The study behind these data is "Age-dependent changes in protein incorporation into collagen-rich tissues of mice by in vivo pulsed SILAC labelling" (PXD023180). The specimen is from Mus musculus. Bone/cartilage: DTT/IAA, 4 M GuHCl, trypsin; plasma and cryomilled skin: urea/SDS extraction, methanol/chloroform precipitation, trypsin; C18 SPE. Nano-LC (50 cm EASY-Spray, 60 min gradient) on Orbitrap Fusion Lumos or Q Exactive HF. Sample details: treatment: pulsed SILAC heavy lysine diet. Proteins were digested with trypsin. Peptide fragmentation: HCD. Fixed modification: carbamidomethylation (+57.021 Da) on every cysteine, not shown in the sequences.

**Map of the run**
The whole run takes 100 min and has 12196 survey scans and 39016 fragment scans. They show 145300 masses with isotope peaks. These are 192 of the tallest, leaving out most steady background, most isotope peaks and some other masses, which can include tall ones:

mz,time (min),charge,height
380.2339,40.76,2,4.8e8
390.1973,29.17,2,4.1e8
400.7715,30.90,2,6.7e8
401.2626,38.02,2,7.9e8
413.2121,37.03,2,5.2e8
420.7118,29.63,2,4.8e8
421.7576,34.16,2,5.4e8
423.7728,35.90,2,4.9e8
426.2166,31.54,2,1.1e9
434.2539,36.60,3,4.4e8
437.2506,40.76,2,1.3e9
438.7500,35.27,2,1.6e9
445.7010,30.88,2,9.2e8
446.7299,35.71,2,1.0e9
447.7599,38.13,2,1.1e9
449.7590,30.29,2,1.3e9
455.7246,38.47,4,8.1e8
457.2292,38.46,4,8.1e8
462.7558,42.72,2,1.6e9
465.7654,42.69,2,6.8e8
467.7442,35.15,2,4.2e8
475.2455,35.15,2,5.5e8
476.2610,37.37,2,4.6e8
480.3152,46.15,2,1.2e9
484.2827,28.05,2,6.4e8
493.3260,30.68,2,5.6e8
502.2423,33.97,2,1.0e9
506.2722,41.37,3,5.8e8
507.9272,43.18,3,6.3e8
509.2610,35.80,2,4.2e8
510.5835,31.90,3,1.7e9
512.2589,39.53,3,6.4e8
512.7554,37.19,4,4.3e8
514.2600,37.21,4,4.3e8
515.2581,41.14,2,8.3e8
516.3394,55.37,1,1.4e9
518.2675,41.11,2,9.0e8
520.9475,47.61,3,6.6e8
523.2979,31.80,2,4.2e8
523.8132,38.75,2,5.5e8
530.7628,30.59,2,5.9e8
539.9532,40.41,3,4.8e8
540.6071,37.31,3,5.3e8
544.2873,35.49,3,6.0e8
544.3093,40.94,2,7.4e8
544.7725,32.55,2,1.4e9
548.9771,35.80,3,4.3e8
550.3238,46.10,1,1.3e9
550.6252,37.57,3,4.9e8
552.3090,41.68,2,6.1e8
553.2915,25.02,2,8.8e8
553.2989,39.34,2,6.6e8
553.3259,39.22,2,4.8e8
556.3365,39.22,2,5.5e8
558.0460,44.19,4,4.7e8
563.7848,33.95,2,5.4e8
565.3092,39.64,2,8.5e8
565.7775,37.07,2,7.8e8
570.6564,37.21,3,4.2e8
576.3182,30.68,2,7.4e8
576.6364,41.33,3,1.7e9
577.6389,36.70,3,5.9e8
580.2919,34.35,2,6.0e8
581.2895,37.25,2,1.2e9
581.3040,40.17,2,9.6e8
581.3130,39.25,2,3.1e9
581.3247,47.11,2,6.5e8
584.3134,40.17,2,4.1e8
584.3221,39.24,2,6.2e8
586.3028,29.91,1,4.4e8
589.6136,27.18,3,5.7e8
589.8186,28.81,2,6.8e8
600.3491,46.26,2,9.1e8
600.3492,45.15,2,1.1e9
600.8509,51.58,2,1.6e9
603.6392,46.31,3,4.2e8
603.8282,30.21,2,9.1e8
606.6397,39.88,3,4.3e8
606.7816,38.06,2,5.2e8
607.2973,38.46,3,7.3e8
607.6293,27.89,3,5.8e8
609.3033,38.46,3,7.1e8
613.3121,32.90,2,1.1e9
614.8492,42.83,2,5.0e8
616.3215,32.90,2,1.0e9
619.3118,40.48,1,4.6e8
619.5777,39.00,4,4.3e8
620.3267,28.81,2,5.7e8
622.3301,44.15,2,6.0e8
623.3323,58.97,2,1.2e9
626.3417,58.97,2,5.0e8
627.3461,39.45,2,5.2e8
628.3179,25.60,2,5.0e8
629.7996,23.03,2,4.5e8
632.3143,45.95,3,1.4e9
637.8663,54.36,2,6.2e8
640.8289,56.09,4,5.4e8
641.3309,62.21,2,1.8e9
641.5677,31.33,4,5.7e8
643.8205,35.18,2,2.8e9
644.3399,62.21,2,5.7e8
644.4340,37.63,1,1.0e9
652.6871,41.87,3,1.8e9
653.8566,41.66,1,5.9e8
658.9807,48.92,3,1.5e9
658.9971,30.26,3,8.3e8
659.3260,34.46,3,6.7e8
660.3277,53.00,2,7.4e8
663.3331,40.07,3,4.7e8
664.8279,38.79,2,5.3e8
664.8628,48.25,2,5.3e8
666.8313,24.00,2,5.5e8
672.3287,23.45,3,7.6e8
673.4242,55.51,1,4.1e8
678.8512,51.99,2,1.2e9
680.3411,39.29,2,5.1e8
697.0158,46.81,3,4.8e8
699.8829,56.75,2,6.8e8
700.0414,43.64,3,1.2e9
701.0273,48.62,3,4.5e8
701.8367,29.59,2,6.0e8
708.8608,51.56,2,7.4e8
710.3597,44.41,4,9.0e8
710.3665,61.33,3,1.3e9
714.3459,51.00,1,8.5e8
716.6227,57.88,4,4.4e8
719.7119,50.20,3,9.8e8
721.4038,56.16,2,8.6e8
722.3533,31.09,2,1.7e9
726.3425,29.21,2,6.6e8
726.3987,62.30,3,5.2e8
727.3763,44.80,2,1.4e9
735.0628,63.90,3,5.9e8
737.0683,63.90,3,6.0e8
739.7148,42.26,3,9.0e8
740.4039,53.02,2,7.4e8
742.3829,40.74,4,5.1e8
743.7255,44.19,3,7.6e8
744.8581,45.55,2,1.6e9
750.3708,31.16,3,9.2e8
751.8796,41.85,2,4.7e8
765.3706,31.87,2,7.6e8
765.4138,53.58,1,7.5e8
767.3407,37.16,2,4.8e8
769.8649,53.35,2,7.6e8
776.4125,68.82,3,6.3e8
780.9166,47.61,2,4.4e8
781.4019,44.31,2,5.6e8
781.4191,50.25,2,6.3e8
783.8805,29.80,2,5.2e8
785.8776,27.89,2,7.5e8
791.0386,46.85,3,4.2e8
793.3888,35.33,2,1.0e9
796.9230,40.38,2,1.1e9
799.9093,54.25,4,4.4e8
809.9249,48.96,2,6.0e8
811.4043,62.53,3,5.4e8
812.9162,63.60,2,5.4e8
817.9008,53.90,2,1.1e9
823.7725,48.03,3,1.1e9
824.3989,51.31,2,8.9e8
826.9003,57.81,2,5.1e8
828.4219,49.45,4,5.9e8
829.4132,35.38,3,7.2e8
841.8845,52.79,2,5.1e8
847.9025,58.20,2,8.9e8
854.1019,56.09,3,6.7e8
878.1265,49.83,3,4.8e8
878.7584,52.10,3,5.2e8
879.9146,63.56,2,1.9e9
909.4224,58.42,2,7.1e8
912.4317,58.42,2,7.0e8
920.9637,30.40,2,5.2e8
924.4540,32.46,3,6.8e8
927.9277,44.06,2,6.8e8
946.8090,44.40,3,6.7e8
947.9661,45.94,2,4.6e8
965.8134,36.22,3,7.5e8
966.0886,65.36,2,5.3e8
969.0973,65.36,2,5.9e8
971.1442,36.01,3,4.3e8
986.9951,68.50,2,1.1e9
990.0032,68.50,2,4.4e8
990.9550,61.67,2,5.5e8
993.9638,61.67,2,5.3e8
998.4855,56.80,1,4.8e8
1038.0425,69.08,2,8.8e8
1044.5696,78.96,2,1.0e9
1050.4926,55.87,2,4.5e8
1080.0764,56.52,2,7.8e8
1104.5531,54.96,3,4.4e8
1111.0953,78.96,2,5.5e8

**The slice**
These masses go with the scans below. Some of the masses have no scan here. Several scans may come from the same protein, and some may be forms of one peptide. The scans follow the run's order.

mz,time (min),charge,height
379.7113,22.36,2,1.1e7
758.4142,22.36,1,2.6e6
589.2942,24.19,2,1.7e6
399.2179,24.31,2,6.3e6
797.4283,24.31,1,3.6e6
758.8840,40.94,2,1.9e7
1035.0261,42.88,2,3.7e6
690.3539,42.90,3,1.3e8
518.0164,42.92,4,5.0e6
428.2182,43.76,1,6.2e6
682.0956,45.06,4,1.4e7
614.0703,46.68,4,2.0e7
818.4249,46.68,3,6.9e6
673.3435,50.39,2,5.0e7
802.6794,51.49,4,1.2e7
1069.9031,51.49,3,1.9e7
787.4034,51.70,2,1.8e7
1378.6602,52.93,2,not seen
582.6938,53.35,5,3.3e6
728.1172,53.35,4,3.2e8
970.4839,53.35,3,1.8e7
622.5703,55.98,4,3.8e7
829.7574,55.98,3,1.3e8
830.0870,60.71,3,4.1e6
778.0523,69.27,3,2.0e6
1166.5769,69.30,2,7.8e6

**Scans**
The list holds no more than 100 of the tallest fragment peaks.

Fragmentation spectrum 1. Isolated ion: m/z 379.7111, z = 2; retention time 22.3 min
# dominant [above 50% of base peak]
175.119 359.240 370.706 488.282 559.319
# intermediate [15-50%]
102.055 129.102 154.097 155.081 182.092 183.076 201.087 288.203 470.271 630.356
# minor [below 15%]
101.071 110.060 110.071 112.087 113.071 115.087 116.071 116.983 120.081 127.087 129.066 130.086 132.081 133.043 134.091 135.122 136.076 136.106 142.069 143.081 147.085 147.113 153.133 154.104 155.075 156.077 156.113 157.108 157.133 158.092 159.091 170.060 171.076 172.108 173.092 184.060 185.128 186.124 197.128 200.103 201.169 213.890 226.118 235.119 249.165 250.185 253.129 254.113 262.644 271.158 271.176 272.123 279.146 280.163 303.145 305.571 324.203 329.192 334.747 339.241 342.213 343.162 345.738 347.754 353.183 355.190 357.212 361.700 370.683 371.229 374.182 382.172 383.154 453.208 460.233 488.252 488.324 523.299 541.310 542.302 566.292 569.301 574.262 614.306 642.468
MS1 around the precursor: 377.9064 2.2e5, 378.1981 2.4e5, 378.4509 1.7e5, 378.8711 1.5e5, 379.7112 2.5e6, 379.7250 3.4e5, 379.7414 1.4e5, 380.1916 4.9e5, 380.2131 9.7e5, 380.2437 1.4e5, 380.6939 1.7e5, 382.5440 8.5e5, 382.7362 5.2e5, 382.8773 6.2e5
Best match: QAAEAIR (firm)
Peaks accounted for: a(1) at 101.071; immonium E at 102.055; immonium R-NH3 at 112.087; int. AA-CO at 115.087; int. AA at 143.081; y(1)-H2O at 157.108; int. AI-CO at 157.133; y(1)-NH3 at 158.092; a(2) at 172.108; int. AE-CO at 173.092; y(1) at 175.119; b(2)-H2O at 182.092; b(2)-NH3 at 183.076; int. AI at 185.128; b(2) at 200.103; int. AE at 201.087; b(3)-H2O at 253.129; b(3)-NH3 at 254.113; y(5)-H2O++ at 271.158; y(2)-NH3 at 271.176; int. AAE at 272.123; y(5)++ at 280.163; y(2) at 288.203; y(3)-NH3 at 342.213; int. AAEA at 343.162; y(3) at 359.240; parent-H2O++ at 370.706; b(4)-H2O at 382.172; b(4)-NH3 at 383.154; b(5)-H2O at 453.208; y(4)-H2O at 470.271; y(4) at 488.282; y(5)-H2O at 541.310; y(5) at 559.319; b(6)-H2O at 566.292; y(6) at 630.356

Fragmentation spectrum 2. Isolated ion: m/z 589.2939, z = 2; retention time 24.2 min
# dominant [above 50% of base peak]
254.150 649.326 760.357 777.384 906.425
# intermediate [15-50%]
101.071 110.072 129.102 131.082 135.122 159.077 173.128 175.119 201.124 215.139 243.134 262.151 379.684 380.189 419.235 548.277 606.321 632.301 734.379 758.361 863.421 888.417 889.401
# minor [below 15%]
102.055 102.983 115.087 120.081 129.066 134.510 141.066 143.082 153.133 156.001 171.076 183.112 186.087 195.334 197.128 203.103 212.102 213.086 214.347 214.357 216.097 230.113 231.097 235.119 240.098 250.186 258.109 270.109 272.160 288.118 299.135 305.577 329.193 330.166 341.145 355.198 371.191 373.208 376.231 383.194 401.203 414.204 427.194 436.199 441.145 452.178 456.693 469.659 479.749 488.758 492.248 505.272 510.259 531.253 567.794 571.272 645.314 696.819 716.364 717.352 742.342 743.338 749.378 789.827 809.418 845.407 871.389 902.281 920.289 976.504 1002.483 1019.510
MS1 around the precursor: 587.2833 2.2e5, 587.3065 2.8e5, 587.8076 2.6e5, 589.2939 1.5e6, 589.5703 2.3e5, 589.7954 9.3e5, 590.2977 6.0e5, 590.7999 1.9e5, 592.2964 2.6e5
Best match: ASLEQTER(cit)SR (good)
Peaks accounted for: immonium Q at 101.071; immonium E at 102.055; a(2) at 131.082; b(2)-H2O at 141.066; b(2) at 159.077; int. SL-CO at 173.128; y(1) at 175.119; int. SL-H2O at 183.112; int. SL at 201.124; int. TE-CO at 203.103; int. QT-H2O at 212.102; int. TE-H2O at 213.086; int. LE-CO at 215.139; int. QT at 230.113; int. TE at 231.097; int. EQ-H2O at 240.098; int. LE at 243.134; b(3)-H2O at 254.150; int. EQ at 258.109; y(2) at 262.151; b(3) at 272.160; int. SLE at 330.166; int. LEQ at 371.191; a(4) at 373.208; y(6)-H2O++ at 380.189; b(4)-H2O at 383.194; b(4) at 401.203; y(3) at 419.235; y(8)++ at 510.259; y(4)-NH3 at 531.253; y(4) at 548.277; y(5)-NH3 at 632.301; y(5) at 649.326; y(6)-NH3 at 760.357; y(6) at 777.384; y(7)-H2O at 888.417; y(7)-NH3 at 889.401; y(7) at 906.425; y(8)-NH3 at 1002.483; y(8) at 1019.510

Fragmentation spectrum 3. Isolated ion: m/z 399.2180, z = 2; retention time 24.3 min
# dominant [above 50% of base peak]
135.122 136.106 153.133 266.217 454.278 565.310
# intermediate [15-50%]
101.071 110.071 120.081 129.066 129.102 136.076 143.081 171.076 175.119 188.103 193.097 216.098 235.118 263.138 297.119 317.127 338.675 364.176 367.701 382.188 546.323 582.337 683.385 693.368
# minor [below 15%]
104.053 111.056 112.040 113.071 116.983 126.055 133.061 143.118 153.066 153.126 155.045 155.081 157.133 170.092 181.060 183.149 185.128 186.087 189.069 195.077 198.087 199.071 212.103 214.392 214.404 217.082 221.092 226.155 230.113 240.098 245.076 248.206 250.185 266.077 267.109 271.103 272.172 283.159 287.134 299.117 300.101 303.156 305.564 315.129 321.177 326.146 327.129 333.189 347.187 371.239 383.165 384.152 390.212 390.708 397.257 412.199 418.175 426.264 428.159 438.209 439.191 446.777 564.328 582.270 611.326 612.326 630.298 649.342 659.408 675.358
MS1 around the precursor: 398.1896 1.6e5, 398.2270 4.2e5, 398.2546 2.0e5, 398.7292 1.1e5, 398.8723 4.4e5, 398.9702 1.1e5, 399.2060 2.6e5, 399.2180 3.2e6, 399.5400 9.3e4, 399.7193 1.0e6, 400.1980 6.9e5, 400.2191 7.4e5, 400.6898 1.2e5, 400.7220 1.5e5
Best match: NTQGMLK(+6) (firm)
Peaks accounted for: immonium Q at 101.071; immonium M at 104.053; y(1)-H2O at 135.122; y(1)-NH3 at 136.106; y(1) at 153.133; a(2) at 188.103; b(2)-H2O at 198.087; b(2)-NH3 at 199.071; b(2) at 216.098; y(2)-H2O at 248.206; y(2) at 266.217; y(5)-NH3++ at 283.159; int. TQG at 287.134; int. QGM at 317.127; b(3)-H2O at 326.146; b(3)-NH3 at 327.129; y(6)-H2O++ at 333.189; b(4)-H2O at 383.165; b(4)-NH3 at 384.152; parent-H2O++ at 390.212; parent-NH3++ at 390.708; y(3) at 397.257; int. TQGM at 418.175; y(4) at 454.278; y(5)-NH3 at 565.310; y(5) at 582.337; y(6) at 683.385

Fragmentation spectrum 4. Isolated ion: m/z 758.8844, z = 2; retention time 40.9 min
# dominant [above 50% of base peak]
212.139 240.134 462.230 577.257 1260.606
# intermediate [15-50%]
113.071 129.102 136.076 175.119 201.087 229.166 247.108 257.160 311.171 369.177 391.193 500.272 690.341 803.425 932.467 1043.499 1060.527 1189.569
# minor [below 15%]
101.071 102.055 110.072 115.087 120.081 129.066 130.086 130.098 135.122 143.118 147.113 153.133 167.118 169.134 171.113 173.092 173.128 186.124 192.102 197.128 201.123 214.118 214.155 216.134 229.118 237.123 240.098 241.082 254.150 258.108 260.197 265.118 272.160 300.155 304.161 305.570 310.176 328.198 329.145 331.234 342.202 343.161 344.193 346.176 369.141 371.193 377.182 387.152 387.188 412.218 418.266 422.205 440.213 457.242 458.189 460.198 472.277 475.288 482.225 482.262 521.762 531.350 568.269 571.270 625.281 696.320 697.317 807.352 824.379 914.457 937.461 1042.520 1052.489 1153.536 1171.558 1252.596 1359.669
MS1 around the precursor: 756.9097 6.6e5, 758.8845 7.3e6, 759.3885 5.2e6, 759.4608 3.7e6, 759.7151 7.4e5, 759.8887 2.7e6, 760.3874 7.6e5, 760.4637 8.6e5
Best match: R(cit)VAEQELLDASER (good)
Peaks accounted for: immonium Q at 101.071; immonium E at 102.055; a(1) at 130.098; int. VA-CO at 143.118; int. VA at 171.113; int. AE-CO at 173.092; y(1) at 175.119; int. AE at 201.087; int. LD-CO at 201.123; int. LD at 229.118; a(2) at 229.166; int. EQ-H2O at 240.098; b(2)-NH3 at 240.134; b(2) at 257.160; int. EQ at 258.108; int. VAE at 300.155; y(2) at 304.161; b(3)-NH3 at 311.171; b(3) at 328.198; int. AEQ at 329.145; int. LLD at 342.202; int. EQE-H2O at 369.141; int. QEL at 371.193; int. EQE at 387.152; int. LDAS at 387.188; y(3) at 391.193; b(4)-NH3 at 440.213; b(4) at 457.242; int. AEQE at 458.189; y(4) at 462.230; y(9)-H2O++ at 521.762; b(5)-NH3 at 568.269; y(5) at 577.257; y(6) at 690.341; b(6)-NH3 at 697.317; y(7) at 803.425; y(8)-H2O at 914.457; y(8) at 932.467; y(9)-H2O at 1042.520; y(9)-NH3 at 1043.499; y(9) at 1060.527; y(10)-H2O at 1171.558; y(10) at 1189.569; y(11) at 1260.606; y(12) at 1359.669

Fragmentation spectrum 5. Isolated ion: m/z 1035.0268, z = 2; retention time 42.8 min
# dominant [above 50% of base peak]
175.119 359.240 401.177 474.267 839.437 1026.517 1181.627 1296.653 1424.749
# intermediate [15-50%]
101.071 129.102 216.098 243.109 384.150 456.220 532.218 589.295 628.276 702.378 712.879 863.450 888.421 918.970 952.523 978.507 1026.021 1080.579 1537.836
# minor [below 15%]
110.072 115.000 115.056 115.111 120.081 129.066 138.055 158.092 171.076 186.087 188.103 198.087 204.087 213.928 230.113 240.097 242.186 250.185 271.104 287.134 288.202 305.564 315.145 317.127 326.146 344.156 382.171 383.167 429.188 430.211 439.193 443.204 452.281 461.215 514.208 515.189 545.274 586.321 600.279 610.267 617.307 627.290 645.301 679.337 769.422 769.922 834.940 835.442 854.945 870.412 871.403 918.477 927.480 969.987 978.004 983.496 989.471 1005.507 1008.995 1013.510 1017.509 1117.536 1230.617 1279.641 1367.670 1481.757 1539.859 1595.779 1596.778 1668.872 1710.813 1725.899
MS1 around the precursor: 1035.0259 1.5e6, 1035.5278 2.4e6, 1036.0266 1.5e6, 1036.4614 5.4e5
Relative to scan 3, this peptide measures about 1271.62 Da heavier. Recurring here: scan 3's b(2). Moved by the same mass: scan 3's y(1) to 1424.749 (y(12) here), y(2) to 1537.836 (y(13) here), y(3) to 1668.872 (y(14) here), y(4) to 1725.899 (y(15) here).
Best match: NTQGMLKDTQLHLDDALR (firm)
Peaks accounted for: immonium Q at 101.071; immonium H at 110.072; y(1)-NH3 at 158.092; y(1) at 175.119; int. QG at 186.087; a(2) at 188.103; b(2)-H2O at 198.087; b(2) at 216.098; int. TQ at 230.113; int. LK at 242.186; int. TQG at 287.134; y(2) at 288.202; int. QGM at 317.127; b(3)-H2O at 326.146; b(3) at 344.156; y(3) at 359.240; b(4)-H2O at 383.167; b(4)-NH3 at 384.150; b(4) at 401.177; int. QGML at 430.211; y(4) at 474.267; b(5)-H2O at 514.208; b(5)-NH3 at 515.189; b(5) at 532.218; y(5) at 589.295; a(6) at 617.307; b(6)-H2O at 627.290; b(6)-NH3 at 628.276; b(6) at 645.301; y(6) at 702.378; y(12)++ at 712.879; y(13)++ at 769.422; y(13)++ isotope at 769.922; y(14)++ at 834.940; y(14)++ isotope at 835.442; y(7) at 839.437; y(15)-NH3++ at 854.945; y(15)++ at 863.450; b(8)-H2O at 870.412; b(8)-NH3 at 871.403; b(8) at 888.421; y(16)-H2O++ at 918.477; y(16)-NH3++ at 918.970; y(16)++ at 927.480; y(8) at 952.523; y(17)++ at 978.004; y(17)++ isotope at 978.507; b(9) at 989.471; parent-H2O++ at 1026.021; parent-NH3++ at 1026.517; y(9) at 1080.579; b(10) at 1117.536; y(10) at 1181.627; b(11) at 1230.617; y(11) at 1296.653; b(12) at 1367.670; y(12) at 1424.749; y(13) at 1537.836; b(14) at 1595.779; b(14) isotope at 1596.778; y(14) at 1668.872; b(15) at 1710.813; y(15) at 1725.899

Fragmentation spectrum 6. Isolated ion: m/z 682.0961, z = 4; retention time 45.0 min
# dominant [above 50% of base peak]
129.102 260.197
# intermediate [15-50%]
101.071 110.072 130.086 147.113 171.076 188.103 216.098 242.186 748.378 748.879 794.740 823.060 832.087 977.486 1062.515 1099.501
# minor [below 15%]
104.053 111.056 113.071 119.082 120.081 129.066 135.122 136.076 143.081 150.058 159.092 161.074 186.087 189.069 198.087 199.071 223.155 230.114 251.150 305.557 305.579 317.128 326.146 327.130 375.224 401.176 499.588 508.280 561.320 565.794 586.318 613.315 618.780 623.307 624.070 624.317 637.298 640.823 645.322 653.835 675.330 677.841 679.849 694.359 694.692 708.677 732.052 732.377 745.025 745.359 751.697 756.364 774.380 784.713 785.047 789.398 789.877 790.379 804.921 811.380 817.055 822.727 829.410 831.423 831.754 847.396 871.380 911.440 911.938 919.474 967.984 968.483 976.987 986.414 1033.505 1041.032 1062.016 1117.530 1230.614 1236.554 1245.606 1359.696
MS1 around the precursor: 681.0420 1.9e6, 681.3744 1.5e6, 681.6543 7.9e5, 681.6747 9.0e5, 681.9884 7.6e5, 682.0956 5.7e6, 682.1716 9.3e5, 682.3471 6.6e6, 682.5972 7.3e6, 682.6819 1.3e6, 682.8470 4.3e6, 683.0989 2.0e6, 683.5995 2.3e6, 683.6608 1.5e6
Against scan 5, the neutral mass is about 656.32 Da heavier. Shared peaks include scan 5's b(2), b(4), b(10) and b(11). Moved by the same mass, divided by the ion's charge: scan 5's y(1) to 831.423 (y(7) here), y(5) to 1245.606 (y(11) here), y(12)++ to 1041.032 (y(18)++ here).
Best match: NTQGMLKDTQLHLDDALRGQDDLK (firm)
Peaks accounted for: immonium Q at 101.071; immonium M at 104.053; immonium H at 110.072; y(1)-H2O at 129.102; y(1)-NH3 at 130.086; y(1) at 147.113; int. GM-CO at 161.074; int. QG at 186.087; a(2) at 188.103; int. GM at 189.069; b(2)-H2O at 198.087; b(2)-NH3 at 199.071; b(2) at 216.098; int. LH-CO at 223.155; int. TQ at 230.114; y(2)-H2O at 242.186; int. LH at 251.150; y(2) at 260.197; int. QGM at 317.128; b(3)-H2O at 326.146; b(3)-NH3 at 327.130; y(3) at 375.224; b(4) at 401.176; y(9)++ at 508.280; y(10)++ at 565.794; y(16)+++ at 613.315; y(11)++ at 623.307; y(6) at 675.330; parent-NH3++++ at 677.841; y(12)++ at 679.849; y(18)+++ at 694.359; y(18)+++ isotope at 694.692; y(19)+++ at 732.052; y(13)++ at 748.378; y(13)++ isotope at 748.879; b(7)-NH3 at 756.364; b(14)-H2O++ at 789.398; b(14)-NH3++ at 789.877; b(14)-NH3++ isotope at 790.379; y(21)+++ at 794.740; y(14)++ at 804.921; b(22)+++ at 822.727; b(22)+++ isotope at 823.060; y(7) at 831.423; b(15)-NH3++ at 847.396; y(16)++ at 919.474; y(17)-H2O++ at 967.984; y(17)-H2O++ isotope at 968.483; y(17)++ at 976.987; y(17)++ isotope at 977.486; y(18)++ at 1041.032; b(10) at 1117.530; b(11) at 1230.614; y(11) at 1245.606

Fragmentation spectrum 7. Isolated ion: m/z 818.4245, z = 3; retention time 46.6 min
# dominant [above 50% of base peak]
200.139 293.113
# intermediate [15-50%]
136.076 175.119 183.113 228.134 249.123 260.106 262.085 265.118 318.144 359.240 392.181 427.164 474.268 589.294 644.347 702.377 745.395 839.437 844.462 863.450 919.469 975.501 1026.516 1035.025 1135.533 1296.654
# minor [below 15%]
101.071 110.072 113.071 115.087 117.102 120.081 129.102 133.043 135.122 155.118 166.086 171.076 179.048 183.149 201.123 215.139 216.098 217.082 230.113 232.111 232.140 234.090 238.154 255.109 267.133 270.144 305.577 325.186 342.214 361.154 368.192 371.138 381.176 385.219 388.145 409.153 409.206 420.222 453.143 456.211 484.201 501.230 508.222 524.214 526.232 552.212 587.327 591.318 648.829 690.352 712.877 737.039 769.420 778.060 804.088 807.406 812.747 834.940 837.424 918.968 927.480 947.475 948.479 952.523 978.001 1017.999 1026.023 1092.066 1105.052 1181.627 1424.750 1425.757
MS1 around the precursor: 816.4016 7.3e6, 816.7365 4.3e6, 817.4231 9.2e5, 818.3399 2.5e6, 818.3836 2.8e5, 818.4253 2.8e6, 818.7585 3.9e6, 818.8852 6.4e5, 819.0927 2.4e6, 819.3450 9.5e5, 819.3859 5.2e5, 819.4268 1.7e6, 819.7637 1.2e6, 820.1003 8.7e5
Against scan 5, the neutral mass is about 384.21 Da heavier. The peaks in common include scan 5's y(11), y(12), y(12)++, y(13)++, y(14)++, y(15)++, y(16)++ and y(17)++.
Best match: N(deam)LRNTQGMLKDTQLHLDDALR (good)
Peaks accounted for: immonium Q at 101.071; immonium H at 110.072; y(1) at 175.119; a(2) at 201.123; y(3)-NH3 at 342.214; y(3) at 359.240; b(3)-NH3 at 368.192; b(3) at 385.219; y(7)++ at 420.222; y(4) at 474.268; y(5) at 589.294; y(10)++ at 591.318; y(11)++ at 648.829; y(18)+++ at 690.352; y(6) at 702.377; y(12)++ at 712.877; y(13)++ at 769.420; parent-NH3+++ at 812.747; y(14)++ at 834.940; y(7) at 839.437; y(15)++ at 863.450; y(16)-NH3++ at 918.968; y(16)-NH3++ isotope at 919.469; y(16)++ at 927.480; y(8) at 952.523; y(17)++ at 978.001; y(18)-H2O++ at 1026.023; y(18)-NH3++ at 1026.516; y(18)++ at 1035.025; y(10) at 1181.627; y(11) at 1296.654; y(12) at 1424.750; y(12) isotope at 1425.757

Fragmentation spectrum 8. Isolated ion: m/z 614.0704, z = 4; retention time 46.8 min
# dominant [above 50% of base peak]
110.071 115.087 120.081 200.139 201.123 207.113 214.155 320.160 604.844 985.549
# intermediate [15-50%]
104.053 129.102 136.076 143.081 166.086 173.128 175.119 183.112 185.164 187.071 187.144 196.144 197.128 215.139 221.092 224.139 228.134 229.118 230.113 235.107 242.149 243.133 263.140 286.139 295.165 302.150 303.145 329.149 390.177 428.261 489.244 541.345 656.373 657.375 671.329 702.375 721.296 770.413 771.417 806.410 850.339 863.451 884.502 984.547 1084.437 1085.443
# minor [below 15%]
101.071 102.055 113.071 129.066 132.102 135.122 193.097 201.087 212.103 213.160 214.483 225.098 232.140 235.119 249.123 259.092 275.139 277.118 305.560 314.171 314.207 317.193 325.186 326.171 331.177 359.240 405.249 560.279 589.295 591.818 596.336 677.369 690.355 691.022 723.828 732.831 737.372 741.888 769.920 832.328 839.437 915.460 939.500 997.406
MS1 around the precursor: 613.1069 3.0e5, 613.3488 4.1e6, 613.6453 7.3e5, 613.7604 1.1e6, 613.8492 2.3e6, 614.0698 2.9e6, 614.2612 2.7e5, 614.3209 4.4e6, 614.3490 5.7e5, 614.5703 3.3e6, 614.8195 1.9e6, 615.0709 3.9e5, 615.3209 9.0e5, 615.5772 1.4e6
Best match: N(deam)LRNTQGMLKDTQLHLDDALR (speculative) / NLRN(deam)TQGMLKDTQLHLDDALR (speculative) / NLRNTQGMLKDTQ(deam)LHLDDALR (speculative) / NLRNTQGMLKDTQLHLDDALR at M+1 (speculative)
Fragments explained for the leading candidate: immonium Q at 101.071; immonium M at 104.053; immonium H at 110.071; y(1) at 175.119; a(2) at 201.123; b(2) at 229.118; y(3) at 359.240; y(5) at 589.295; y(18)+++ at 690.355; y(6) at 702.375; y(7) at 839.437; y(15)++ at 863.451

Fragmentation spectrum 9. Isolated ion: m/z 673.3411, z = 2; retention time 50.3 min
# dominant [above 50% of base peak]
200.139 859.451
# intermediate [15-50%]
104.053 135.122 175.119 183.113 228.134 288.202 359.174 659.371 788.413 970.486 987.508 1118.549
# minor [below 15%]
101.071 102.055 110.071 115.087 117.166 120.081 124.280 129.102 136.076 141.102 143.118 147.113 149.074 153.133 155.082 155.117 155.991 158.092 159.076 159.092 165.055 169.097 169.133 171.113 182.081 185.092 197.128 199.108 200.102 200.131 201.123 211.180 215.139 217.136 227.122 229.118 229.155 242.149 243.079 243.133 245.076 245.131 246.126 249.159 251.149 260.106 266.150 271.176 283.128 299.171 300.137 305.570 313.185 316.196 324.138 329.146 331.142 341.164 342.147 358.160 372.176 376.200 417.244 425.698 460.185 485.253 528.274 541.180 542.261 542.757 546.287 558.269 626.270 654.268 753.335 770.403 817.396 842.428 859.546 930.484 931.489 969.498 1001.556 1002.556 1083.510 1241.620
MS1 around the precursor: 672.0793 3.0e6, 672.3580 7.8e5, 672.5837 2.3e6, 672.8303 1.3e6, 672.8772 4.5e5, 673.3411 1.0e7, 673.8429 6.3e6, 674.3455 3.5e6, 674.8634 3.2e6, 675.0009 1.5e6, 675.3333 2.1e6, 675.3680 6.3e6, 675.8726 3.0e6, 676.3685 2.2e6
Best match: NLMQAEIEELR (firm)
Peaks accounted for: immonium Q at 101.071; immonium E at 102.055; immonium M at 104.053; y(1)-NH3 at 158.092; y(1) at 175.119; int. QA at 200.102; a(2) at 200.139; int. EI-CO at 215.139; int. LM-CO at 217.136; b(2) at 228.134; int. EI at 243.133; int. LM at 245.131; int. MQ at 260.106; y(2)-NH3 at 271.176; y(2) at 288.202; int. QAE at 329.146; int. MQA at 331.142; b(3)-H2O at 341.164; b(3)-NH3 at 342.147; b(3) at 359.174; int. EIE at 372.176; y(3) at 417.244; int. MQAE at 460.185; y(8)-H2O++ at 485.253; y(4)-H2O at 528.274; y(4) at 546.287; b(5) at 558.269; y(5) at 659.371; y(6)-H2O at 770.403; y(6) at 788.413; y(7)-NH3 at 842.428; y(7) at 859.451; y(8)-H2O at 969.498; y(8)-NH3 at 970.486; y(8) at 987.508; y(9) at 1118.549

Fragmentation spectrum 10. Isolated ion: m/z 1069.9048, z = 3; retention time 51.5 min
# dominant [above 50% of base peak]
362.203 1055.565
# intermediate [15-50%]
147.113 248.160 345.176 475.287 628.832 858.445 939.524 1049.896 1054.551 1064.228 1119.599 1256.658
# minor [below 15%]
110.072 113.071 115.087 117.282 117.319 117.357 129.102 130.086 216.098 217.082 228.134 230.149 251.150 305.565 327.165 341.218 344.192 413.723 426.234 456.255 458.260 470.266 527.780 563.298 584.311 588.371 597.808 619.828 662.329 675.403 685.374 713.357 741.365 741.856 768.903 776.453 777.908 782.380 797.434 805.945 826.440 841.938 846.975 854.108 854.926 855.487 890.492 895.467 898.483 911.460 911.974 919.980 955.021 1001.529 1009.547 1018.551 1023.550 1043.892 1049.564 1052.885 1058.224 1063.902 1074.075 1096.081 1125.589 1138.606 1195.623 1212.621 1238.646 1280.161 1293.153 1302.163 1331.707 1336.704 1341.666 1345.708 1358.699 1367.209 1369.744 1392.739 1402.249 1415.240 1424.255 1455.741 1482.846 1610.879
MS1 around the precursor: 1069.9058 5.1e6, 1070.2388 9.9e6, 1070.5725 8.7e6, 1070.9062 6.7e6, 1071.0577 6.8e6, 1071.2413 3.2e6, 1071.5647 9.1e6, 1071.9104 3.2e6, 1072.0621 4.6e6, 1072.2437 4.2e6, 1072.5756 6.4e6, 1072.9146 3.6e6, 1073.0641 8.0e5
Best match: RVAEQELLDASER(cit)VQLLHTQNTSLINTK (good)
Peaks accounted for: immonium H at 110.072; y(1)-H2O at 129.102; y(1)-NH3 at 130.086; y(1) at 147.113; int. NT at 216.098; int. SE at 217.082; int. VQ at 228.134; y(2)-H2O at 230.149; y(2) at 248.160; int. LH at 251.150; int. VQL at 341.218; y(3)-H2O at 344.192; y(3)-NH3 at 345.176; y(3) at 362.203; b(7)++ at 413.723; b(4) at 456.255; y(4)-NH3 at 458.260; b(8)++ at 470.266; y(4) at 475.287; b(9)++ at 527.780; b(10)++ at 563.298; b(5) at 584.311; y(5) at 588.371; b(11)-H2O++ at 597.808; y(11)-H2O++ at 619.828; y(11)++ at 628.832; b(12)-H2O++ at 662.329; y(6) at 675.403; y(12)++ at 685.374; b(6) at 713.357; b(13)-NH3++ at 741.365; y(7) at 776.453; y(14)-NH3++ at 797.434; y(14)++ at 805.945; b(7) at 826.440; b(15)-NH3++ at 854.926; y(15)++ at 855.487; y(8) at 890.492; b(16)++ at 919.980; b(8) at 939.524; y(9)-NH3 at 1001.529; y(9) at 1018.551; b(9) at 1054.551; parent-H2O+++ at 1063.902; parent-NH3+++ at 1064.228; y(10) at 1119.599; b(10) at 1125.589; b(11) at 1212.621; y(11)-H2O at 1238.646; y(11) at 1256.658; b(23)-NH3++ at 1302.163; b(12) at 1341.666; b(24)-NH3++ at 1358.699; b(24)++ at 1367.209; y(12) at 1369.744; b(25)-NH3++ at 1415.240; y(14) at 1610.879

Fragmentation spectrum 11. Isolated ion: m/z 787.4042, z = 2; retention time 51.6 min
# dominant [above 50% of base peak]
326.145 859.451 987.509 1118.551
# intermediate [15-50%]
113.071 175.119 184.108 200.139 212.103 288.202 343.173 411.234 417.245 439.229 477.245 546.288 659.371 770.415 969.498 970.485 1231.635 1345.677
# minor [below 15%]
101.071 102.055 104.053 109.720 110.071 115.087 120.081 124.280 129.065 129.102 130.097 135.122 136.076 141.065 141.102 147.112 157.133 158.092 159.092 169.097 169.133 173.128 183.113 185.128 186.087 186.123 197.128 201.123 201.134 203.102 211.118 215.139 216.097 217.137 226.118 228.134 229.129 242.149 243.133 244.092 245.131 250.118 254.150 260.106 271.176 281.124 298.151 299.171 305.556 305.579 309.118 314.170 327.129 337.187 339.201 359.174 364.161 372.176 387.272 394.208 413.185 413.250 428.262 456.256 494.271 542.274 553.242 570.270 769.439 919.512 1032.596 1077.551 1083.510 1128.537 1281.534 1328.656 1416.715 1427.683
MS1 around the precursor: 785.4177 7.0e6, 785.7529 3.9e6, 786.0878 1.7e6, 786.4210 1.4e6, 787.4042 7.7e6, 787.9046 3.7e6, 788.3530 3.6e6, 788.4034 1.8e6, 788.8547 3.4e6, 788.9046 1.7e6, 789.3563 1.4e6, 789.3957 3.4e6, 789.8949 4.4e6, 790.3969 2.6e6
Against scan 9, this peptide measures about 228.13 Da heavier. The peaks in common include scan 9's y(1), y(2), y(3), y(4), y(5), y(7), y(8) and y(9). Shifted by that mass: that scan's b(2) to 456.256 (b(4) here).
Best match: R(cit)ANLMQAEIEELR (good)
Peaks accounted for: immonium Q at 101.071; immonium E at 102.055; immonium M at 104.053; a(1) at 130.097; y(1)-NH3 at 158.092; y(1) at 175.119; int. AN at 186.087; int. NL-CO at 200.139; a(2) at 201.134; b(2)-H2O at 211.118; b(2)-NH3 at 212.103; int. EI-CO at 215.139; int. LM-CO at 217.137; int. NL at 228.134; b(2) at 229.129; int. EI at 243.133; int. LM at 245.131; int. MQ at 260.106; y(2)-NH3 at 271.176; y(2) at 288.202; int. ANL at 299.171; int. AEI at 314.170; b(3)-NH3 at 326.145; b(3) at 343.173; int. NLM at 359.174; int. EIE at 372.176; y(3) at 417.245; a(4) at 428.262; b(4)-NH3 at 439.229; b(4) at 456.256; y(4) at 546.288; b(5)-NH3 at 570.270; y(5) at 659.371; y(7) at 859.451; y(8)-H2O at 969.498; y(8)-NH3 at 970.485; y(8) at 987.509; y(9) at 1118.551; y(10) at 1231.635; y(11)-NH3 at 1328.656; y(11) at 1345.677; y(12) at 1416.715

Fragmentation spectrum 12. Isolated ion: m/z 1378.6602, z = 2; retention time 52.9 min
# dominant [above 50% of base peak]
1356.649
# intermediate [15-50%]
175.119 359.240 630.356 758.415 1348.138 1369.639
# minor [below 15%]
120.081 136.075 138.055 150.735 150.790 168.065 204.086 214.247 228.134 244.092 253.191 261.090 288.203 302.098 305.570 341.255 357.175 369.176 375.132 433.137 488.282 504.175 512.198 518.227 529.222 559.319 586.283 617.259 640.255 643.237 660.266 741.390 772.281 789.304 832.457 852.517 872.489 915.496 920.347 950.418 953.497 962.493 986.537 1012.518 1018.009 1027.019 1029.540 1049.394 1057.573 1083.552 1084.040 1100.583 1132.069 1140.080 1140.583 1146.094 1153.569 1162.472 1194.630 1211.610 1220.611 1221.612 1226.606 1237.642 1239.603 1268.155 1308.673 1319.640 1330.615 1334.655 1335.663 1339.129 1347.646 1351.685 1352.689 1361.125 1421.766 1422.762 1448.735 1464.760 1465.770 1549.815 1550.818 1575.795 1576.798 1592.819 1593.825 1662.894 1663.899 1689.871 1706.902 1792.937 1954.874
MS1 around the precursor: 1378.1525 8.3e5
Best match: MEGDLNEMEIQLNHANRQ(deam)AAEAIR at M+2 (tentative) / MEGDLNEMEIQLNHAN(deam)RQAAEAIR at M+2 (tentative)
Fragments explained for the leading candidate: y(1) at 175.119; b(2) at 261.090; y(2) at 288.203; int. EGD at 302.098; int. LNE at 357.175; y(3) at 359.240; int. NEM at 375.132; b(4) at 433.137; y(4) at 488.282; int. NEME at 504.175; y(5) at 559.319; y(6) at 630.356; b(6)-NH3 at 643.237; b(6) at 660.266; y(7)-H2O at 741.390; b(7)-NH3 at 772.281; b(7) at 789.304; y(8) at 915.496; b(8) at 920.347; y(9)-NH3 at 1012.518; y(9) at 1029.540; b(9) at 1049.394; y(10)-NH3 at 1083.552; y(10) at 1100.583; b(10) at 1162.472; y(11)-NH3 at 1220.611; y(11)-NH3 isotope at 1221.612; y(11) at 1237.642; y(12)-NH3 at 1334.655; y(12)-NH3 isotope at 1335.663; y(12) at 1351.685; y(12) isotope at 1352.689; y(13) at 1464.760; y(13) isotope at 1465.770; y(14)-NH3 at 1575.795; y(14)-NH3 isotope at 1576.798; y(14) at 1592.819; y(14) isotope at 1593.825

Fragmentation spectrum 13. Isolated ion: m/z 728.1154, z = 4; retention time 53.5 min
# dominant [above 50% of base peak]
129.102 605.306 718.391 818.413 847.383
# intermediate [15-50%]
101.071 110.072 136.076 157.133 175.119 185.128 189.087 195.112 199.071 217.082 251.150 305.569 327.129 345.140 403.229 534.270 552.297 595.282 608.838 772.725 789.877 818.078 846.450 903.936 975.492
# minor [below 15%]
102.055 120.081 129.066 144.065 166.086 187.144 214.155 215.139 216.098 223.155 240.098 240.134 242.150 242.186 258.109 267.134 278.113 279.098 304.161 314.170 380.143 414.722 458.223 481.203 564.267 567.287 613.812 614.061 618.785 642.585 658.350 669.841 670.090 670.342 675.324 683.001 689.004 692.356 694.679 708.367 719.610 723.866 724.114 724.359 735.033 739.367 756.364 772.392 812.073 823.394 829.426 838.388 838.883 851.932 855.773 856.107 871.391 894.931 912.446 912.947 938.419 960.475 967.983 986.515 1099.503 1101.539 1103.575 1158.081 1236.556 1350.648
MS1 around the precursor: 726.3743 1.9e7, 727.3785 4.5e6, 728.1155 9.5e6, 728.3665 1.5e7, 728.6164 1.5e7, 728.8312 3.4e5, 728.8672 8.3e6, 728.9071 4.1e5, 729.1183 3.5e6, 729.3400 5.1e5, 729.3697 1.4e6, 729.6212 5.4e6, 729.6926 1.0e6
Best match: DTQLHLDDALRGQDDLKEQLAMVER (firm)
Peaks accounted for: immonium Q at 101.071; immonium E at 102.055; immonium H at 110.072; int. AL-CO at 157.133; y(1) at 175.119; int. AL at 185.128; a(2) at 189.087; b(2)-H2O at 199.071; int. QL-CO at 214.155; b(2) at 217.082; int. LH-CO at 223.155; int. EQ-H2O at 240.098; int. QL at 242.150; int. LK at 242.186; int. LH at 251.150; int. EQ at 258.109; y(2) at 304.161; b(3)-H2O at 327.129; b(3) at 345.140; y(3) at 403.229; y(7)-H2O++ at 414.722; b(4) at 458.223; int. HLDD at 481.203; y(4) at 534.270; y(9)++ at 552.297; a(5) at 567.287; b(5) at 595.282; y(5) at 605.306; y(10)++ at 608.838; b(6) at 708.367; y(6) at 718.391; y(12)++ at 723.866; y(20)+++ at 772.392; y(20)+++ isotope at 772.725; b(14)++ at 789.877; y(21)+++ at 818.078; y(21)+++ isotope at 818.413; b(7) at 823.394; y(7)-NH3 at 829.426; b(15)-H2O++ at 838.388; b(15)-NH3++ at 838.883; y(7) at 846.450; b(15)++ at 847.383; y(22)+++ at 855.773; y(22)+++ isotope at 856.107; b(16)-H2O++ at 894.931; b(16)++ at 903.936; b(24)+++ at 912.446; b(8) at 938.419; b(17)++ at 967.983; y(8) at 975.492; y(17)++ at 986.515; y(19)++ at 1101.539; y(20)++ at 1158.081

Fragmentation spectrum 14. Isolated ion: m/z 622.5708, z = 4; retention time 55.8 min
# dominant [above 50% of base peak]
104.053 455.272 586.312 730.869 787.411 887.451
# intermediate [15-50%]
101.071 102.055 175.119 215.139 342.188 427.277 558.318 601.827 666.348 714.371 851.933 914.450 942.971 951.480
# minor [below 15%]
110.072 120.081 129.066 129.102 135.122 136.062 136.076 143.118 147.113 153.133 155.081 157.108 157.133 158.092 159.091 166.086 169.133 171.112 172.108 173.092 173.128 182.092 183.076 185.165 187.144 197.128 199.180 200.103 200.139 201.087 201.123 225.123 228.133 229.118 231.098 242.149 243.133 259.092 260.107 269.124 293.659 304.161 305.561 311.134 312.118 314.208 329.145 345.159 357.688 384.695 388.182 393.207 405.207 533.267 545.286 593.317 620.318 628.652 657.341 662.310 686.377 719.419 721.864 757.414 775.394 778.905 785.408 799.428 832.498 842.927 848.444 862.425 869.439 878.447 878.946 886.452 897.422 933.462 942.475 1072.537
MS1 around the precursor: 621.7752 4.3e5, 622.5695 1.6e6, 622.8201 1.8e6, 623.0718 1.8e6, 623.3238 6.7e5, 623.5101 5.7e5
Best match: RANLMQAEIEELRASLEQTER (firm)
Peaks accounted for: immonium Q at 101.071; immonium E at 102.055; immonium M at 104.053; y(1)-H2O at 157.108; y(1)-NH3 at 158.092; int. QA-CO at 172.108; int. AE-CO at 173.092; int. SL-CO at 173.128; y(1) at 175.119; int. AE-H2O at 183.076; int. QA at 200.103; int. NL-CO at 200.139; int. AE at 201.087; int. SL at 201.123; int. EI-CO at 215.139; int. EI-H2O at 225.123; int. NL at 228.133; int. TE at 231.098; int. EI at 243.133; int. EE at 259.092; int. MQ at 260.107; b(5)++ at 293.659; y(2) at 304.161; int. QAE-H2O at 311.134; int. QAE at 329.145; b(3) at 342.188; b(6)++ at 357.688; b(7)-NH3++ at 384.695; y(3)-NH3 at 388.182; b(7)++ at 393.207; y(3) at 405.207; a(4) at 427.277; b(4) at 455.272; y(4) at 533.267; y(9)++ at 545.286; a(5) at 558.318; b(5) at 586.312; y(10)-NH3++ at 593.317; y(10)++ at 601.827; y(11)-H2O++ at 657.341; y(5) at 662.310; y(11)++ at 666.348; a(6) at 686.377; b(6) at 714.371; y(12)-H2O++ at 721.864; y(12)++ at 730.869; a(7) at 757.414; y(6) at 775.394; y(13)-NH3++ at 778.905; b(7) at 785.408; y(13)++ at 787.411; y(14)-H2O++ at 842.927; y(14)++ at 851.933; y(7) at 862.425; y(15)-H2O++ at 878.447; y(15)-NH3++ at 878.946; a(8) at 886.452; y(15)++ at 887.451; b(8)-NH3 at 897.422; b(8) at 914.450; y(8) at 933.462; y(16)-H2O++ at 942.475; y(16)-NH3++ at 942.971; y(16)++ at 951.480; y(9)-NH3 at 1072.537

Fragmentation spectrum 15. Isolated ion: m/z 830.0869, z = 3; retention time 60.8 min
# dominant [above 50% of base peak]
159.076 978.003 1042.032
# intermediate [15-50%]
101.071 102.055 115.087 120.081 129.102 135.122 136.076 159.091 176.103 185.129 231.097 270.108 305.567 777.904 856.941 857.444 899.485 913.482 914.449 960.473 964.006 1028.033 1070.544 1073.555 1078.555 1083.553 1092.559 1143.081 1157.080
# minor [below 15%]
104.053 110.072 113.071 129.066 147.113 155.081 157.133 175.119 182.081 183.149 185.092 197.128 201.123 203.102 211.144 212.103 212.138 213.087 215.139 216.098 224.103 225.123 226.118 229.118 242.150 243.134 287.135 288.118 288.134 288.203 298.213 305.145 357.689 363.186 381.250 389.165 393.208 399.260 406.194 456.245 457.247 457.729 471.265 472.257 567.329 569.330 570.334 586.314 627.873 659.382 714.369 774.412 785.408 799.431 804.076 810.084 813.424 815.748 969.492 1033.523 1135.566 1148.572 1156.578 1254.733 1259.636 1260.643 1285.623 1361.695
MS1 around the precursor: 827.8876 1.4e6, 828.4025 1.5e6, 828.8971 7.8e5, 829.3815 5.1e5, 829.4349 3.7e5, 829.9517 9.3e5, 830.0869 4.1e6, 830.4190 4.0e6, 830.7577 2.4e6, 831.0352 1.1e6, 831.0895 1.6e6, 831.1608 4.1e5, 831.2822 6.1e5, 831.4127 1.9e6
Compared with scan 14, the neutral mass is about 0.98 Da heavier. Shared peaks include that scan's b(5), b(6), b(6)++, b(7), b(7)++ and b(8). Moved by the same mass: scan 14's y(1) to 176.103, y(2) to 305.145, y(3) to 406.194.
Best match: RANLMQAEIEELRASLEQTER(cit) (good)
Peaks accounted for: immonium Q at 101.071; immonium E at 102.055; immonium M at 104.053; y(1)-NH3 at 159.076; y(1) at 176.103; y(2)-H2O at 287.135; y(2)-NH3 at 288.118; y(2) at 305.145; b(6)++ at 357.689; y(3)-NH3 at 389.165; b(7)++ at 393.208; y(3) at 406.194; b(8)++ at 457.729; b(5) at 586.314; b(6) at 714.369; b(13)++ at 777.904; b(7) at 785.408; b(14)++ at 813.424; b(15)++ at 856.941; b(15)++ isotope at 857.444; b(16)++ at 913.482; b(8) at 914.449; b(17)-NH3++ at 969.492; b(17)++ at 978.003; b(18)-NH3++ at 1033.523; b(18)++ at 1042.032; b(19)-H2O++ at 1083.553; b(19)++ at 1092.559; b(20)-NH3++ at 1148.572; b(10) at 1156.578; b(20)++ at 1157.080; b(11) at 1285.623

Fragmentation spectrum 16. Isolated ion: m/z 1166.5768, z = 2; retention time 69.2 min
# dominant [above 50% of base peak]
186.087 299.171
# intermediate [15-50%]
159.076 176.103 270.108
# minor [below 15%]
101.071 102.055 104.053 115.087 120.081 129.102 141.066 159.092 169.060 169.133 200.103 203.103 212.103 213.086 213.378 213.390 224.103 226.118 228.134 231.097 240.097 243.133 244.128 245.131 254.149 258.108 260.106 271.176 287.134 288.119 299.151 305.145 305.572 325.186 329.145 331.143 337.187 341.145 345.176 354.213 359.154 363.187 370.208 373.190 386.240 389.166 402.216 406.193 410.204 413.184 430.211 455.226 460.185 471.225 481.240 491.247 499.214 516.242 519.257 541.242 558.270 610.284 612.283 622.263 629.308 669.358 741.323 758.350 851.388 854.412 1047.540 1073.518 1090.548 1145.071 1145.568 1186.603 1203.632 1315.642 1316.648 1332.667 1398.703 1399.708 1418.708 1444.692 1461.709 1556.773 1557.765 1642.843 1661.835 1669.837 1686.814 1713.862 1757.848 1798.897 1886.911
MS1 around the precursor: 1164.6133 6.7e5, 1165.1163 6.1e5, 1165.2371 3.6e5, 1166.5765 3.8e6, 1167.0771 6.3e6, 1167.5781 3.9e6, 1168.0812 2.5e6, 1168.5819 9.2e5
Against scan 15, the neutral mass is about 156.10 Da lighter. The peaks in common include scan 15's y(1), y(2) and y(3). Moved by the same mass: that scan's b(5) to 430.211 (b(4) here), b(6) to 558.270 (b(5) here), b(7) to 629.308 (b(6) here), b(8) to 758.350 (b(7) here).
Best match: ANLMQAEIEELRASLEQTER(cit) (good)
Peaks accounted for: immonium Q at 101.071; immonium E at 102.055; immonium M at 104.053; y(1)-NH3 at 159.076; b(2)-NH3 at 169.060; y(1) at 176.103; b(2) at 186.087; int. QA at 200.103; int. TE-CO at 203.103; int. TE-H2O at 213.086; int. NL at 228.134; int. TE at 231.097; int. EQ-H2O at 240.097; int. EI at 243.133; int. LM at 245.131; int. EQ at 258.108; int. MQ at 260.106; a(3) at 271.176; y(2)-H2O at 287.134; y(2)-NH3 at 288.119; b(3) at 299.171; y(2) at 305.145; int. QAE at 329.145; int. MQA at 331.143; int. EQT-H2O at 341.145; int. EQT at 359.154; int. LMQ at 373.190; y(3)-NH3 at 389.166; a(4) at 402.216; y(3) at 406.193; b(4)-NH3 at 413.184; b(4) at 430.211; int. MQAE at 460.185; y(4)-H2O at 516.242; b(5)-NH3 at 541.242; b(5) at 558.270; b(6)-NH3 at 612.283; b(6) at 629.308; b(7)-NH3 at 741.323; b(7) at 758.350; b(8)-NH3 at 854.412; y(9)-NH3 at 1073.518; y(9) at 1090.548; y(10)-NH3 at 1186.603; y(10) at 1203.632; y(11)-NH3 at 1315.642; y(11) at 1332.667; b(12) at 1398.703; b(12) isotope at 1399.708; y(12)-NH3 at 1444.692; y(12) at 1461.709; b(14) at 1556.773; y(13)-NH3 at 1557.765; y(14)-NH3 at 1686.814; y(15)-NH3 at 1757.848; b(16) at 1798.897

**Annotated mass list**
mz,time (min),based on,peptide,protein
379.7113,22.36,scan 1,QAAEAIR,Myh4
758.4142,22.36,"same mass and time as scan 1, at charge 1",QAAEAIR,Myh4
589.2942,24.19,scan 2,ASLEQTER(cit)SR,Myh4
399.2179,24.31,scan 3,NTQGMLK(+6),Myh4
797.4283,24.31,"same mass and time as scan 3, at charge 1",NTQGMLK(+6),Myh4
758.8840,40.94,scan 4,R(cit)VAEQELLDASER,Myh4
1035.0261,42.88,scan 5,NTQGMLKDTQLHLDDALR,Myh4
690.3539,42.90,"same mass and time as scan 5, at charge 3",NTQGMLKDTQLHLDDALR,Myh4
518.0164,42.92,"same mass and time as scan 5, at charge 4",NTQGMLKDTQLHLDDALR,Myh4
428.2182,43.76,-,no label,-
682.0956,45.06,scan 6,NTQGMLKDTQLHLDDALRGQDDLK,Myh4
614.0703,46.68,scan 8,N(deam)LRNTQGMLKDTQLHLDDALR (only a guess),"Myh4, if the peptide is right"
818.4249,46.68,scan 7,N(deam)LRNTQGMLKDTQLHLDDALR,Myh4
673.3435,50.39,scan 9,NLMQAEIEELR,Myh4
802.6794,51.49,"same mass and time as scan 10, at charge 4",RVAEQELLDASER(cit)VQLLHTQNTSLINTK,Myh4
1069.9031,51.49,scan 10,RVAEQELLDASER(cit)VQLLHTQNTSLINTK,Myh4
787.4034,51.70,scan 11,R(cit)ANLMQAEIEELR,Myh4
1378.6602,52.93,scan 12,MEGDLNEMEIQLNHANRQ(deam)AAEAIR at M+2 (uncertain),Myh4
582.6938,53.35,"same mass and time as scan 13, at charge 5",DTQLHLDDALRGQDDLKEQLAMVER,Myh4
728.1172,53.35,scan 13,DTQLHLDDALRGQDDLKEQLAMVER,Myh4
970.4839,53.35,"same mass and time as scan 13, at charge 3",DTQLHLDDALRGQDDLKEQLAMVER,Myh4
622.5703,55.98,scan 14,RANLMQAEIEELRASLEQTER,Myh4
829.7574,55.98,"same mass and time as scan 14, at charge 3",RANLMQAEIEELRASLEQTER,Myh4
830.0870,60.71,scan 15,RANLMQAEIEELRASLEQTER(cit),Myh4
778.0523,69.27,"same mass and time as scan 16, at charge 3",ANLMQAEIEELRASLEQTER(cit),Myh4
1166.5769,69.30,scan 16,ANLMQAEIEELRASLEQTER(cit),Myh4

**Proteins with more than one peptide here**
- Scans 1, 2, 3, 4, 5, 6, 7, 9, 10, 11, 12, 13, 14, 15 and 16: 14 peptides of Myosin-4 (Myh4, Q5SX39). These scans cover residues 1622-1731 of its 1939 residues. Scan 8 may belong here too.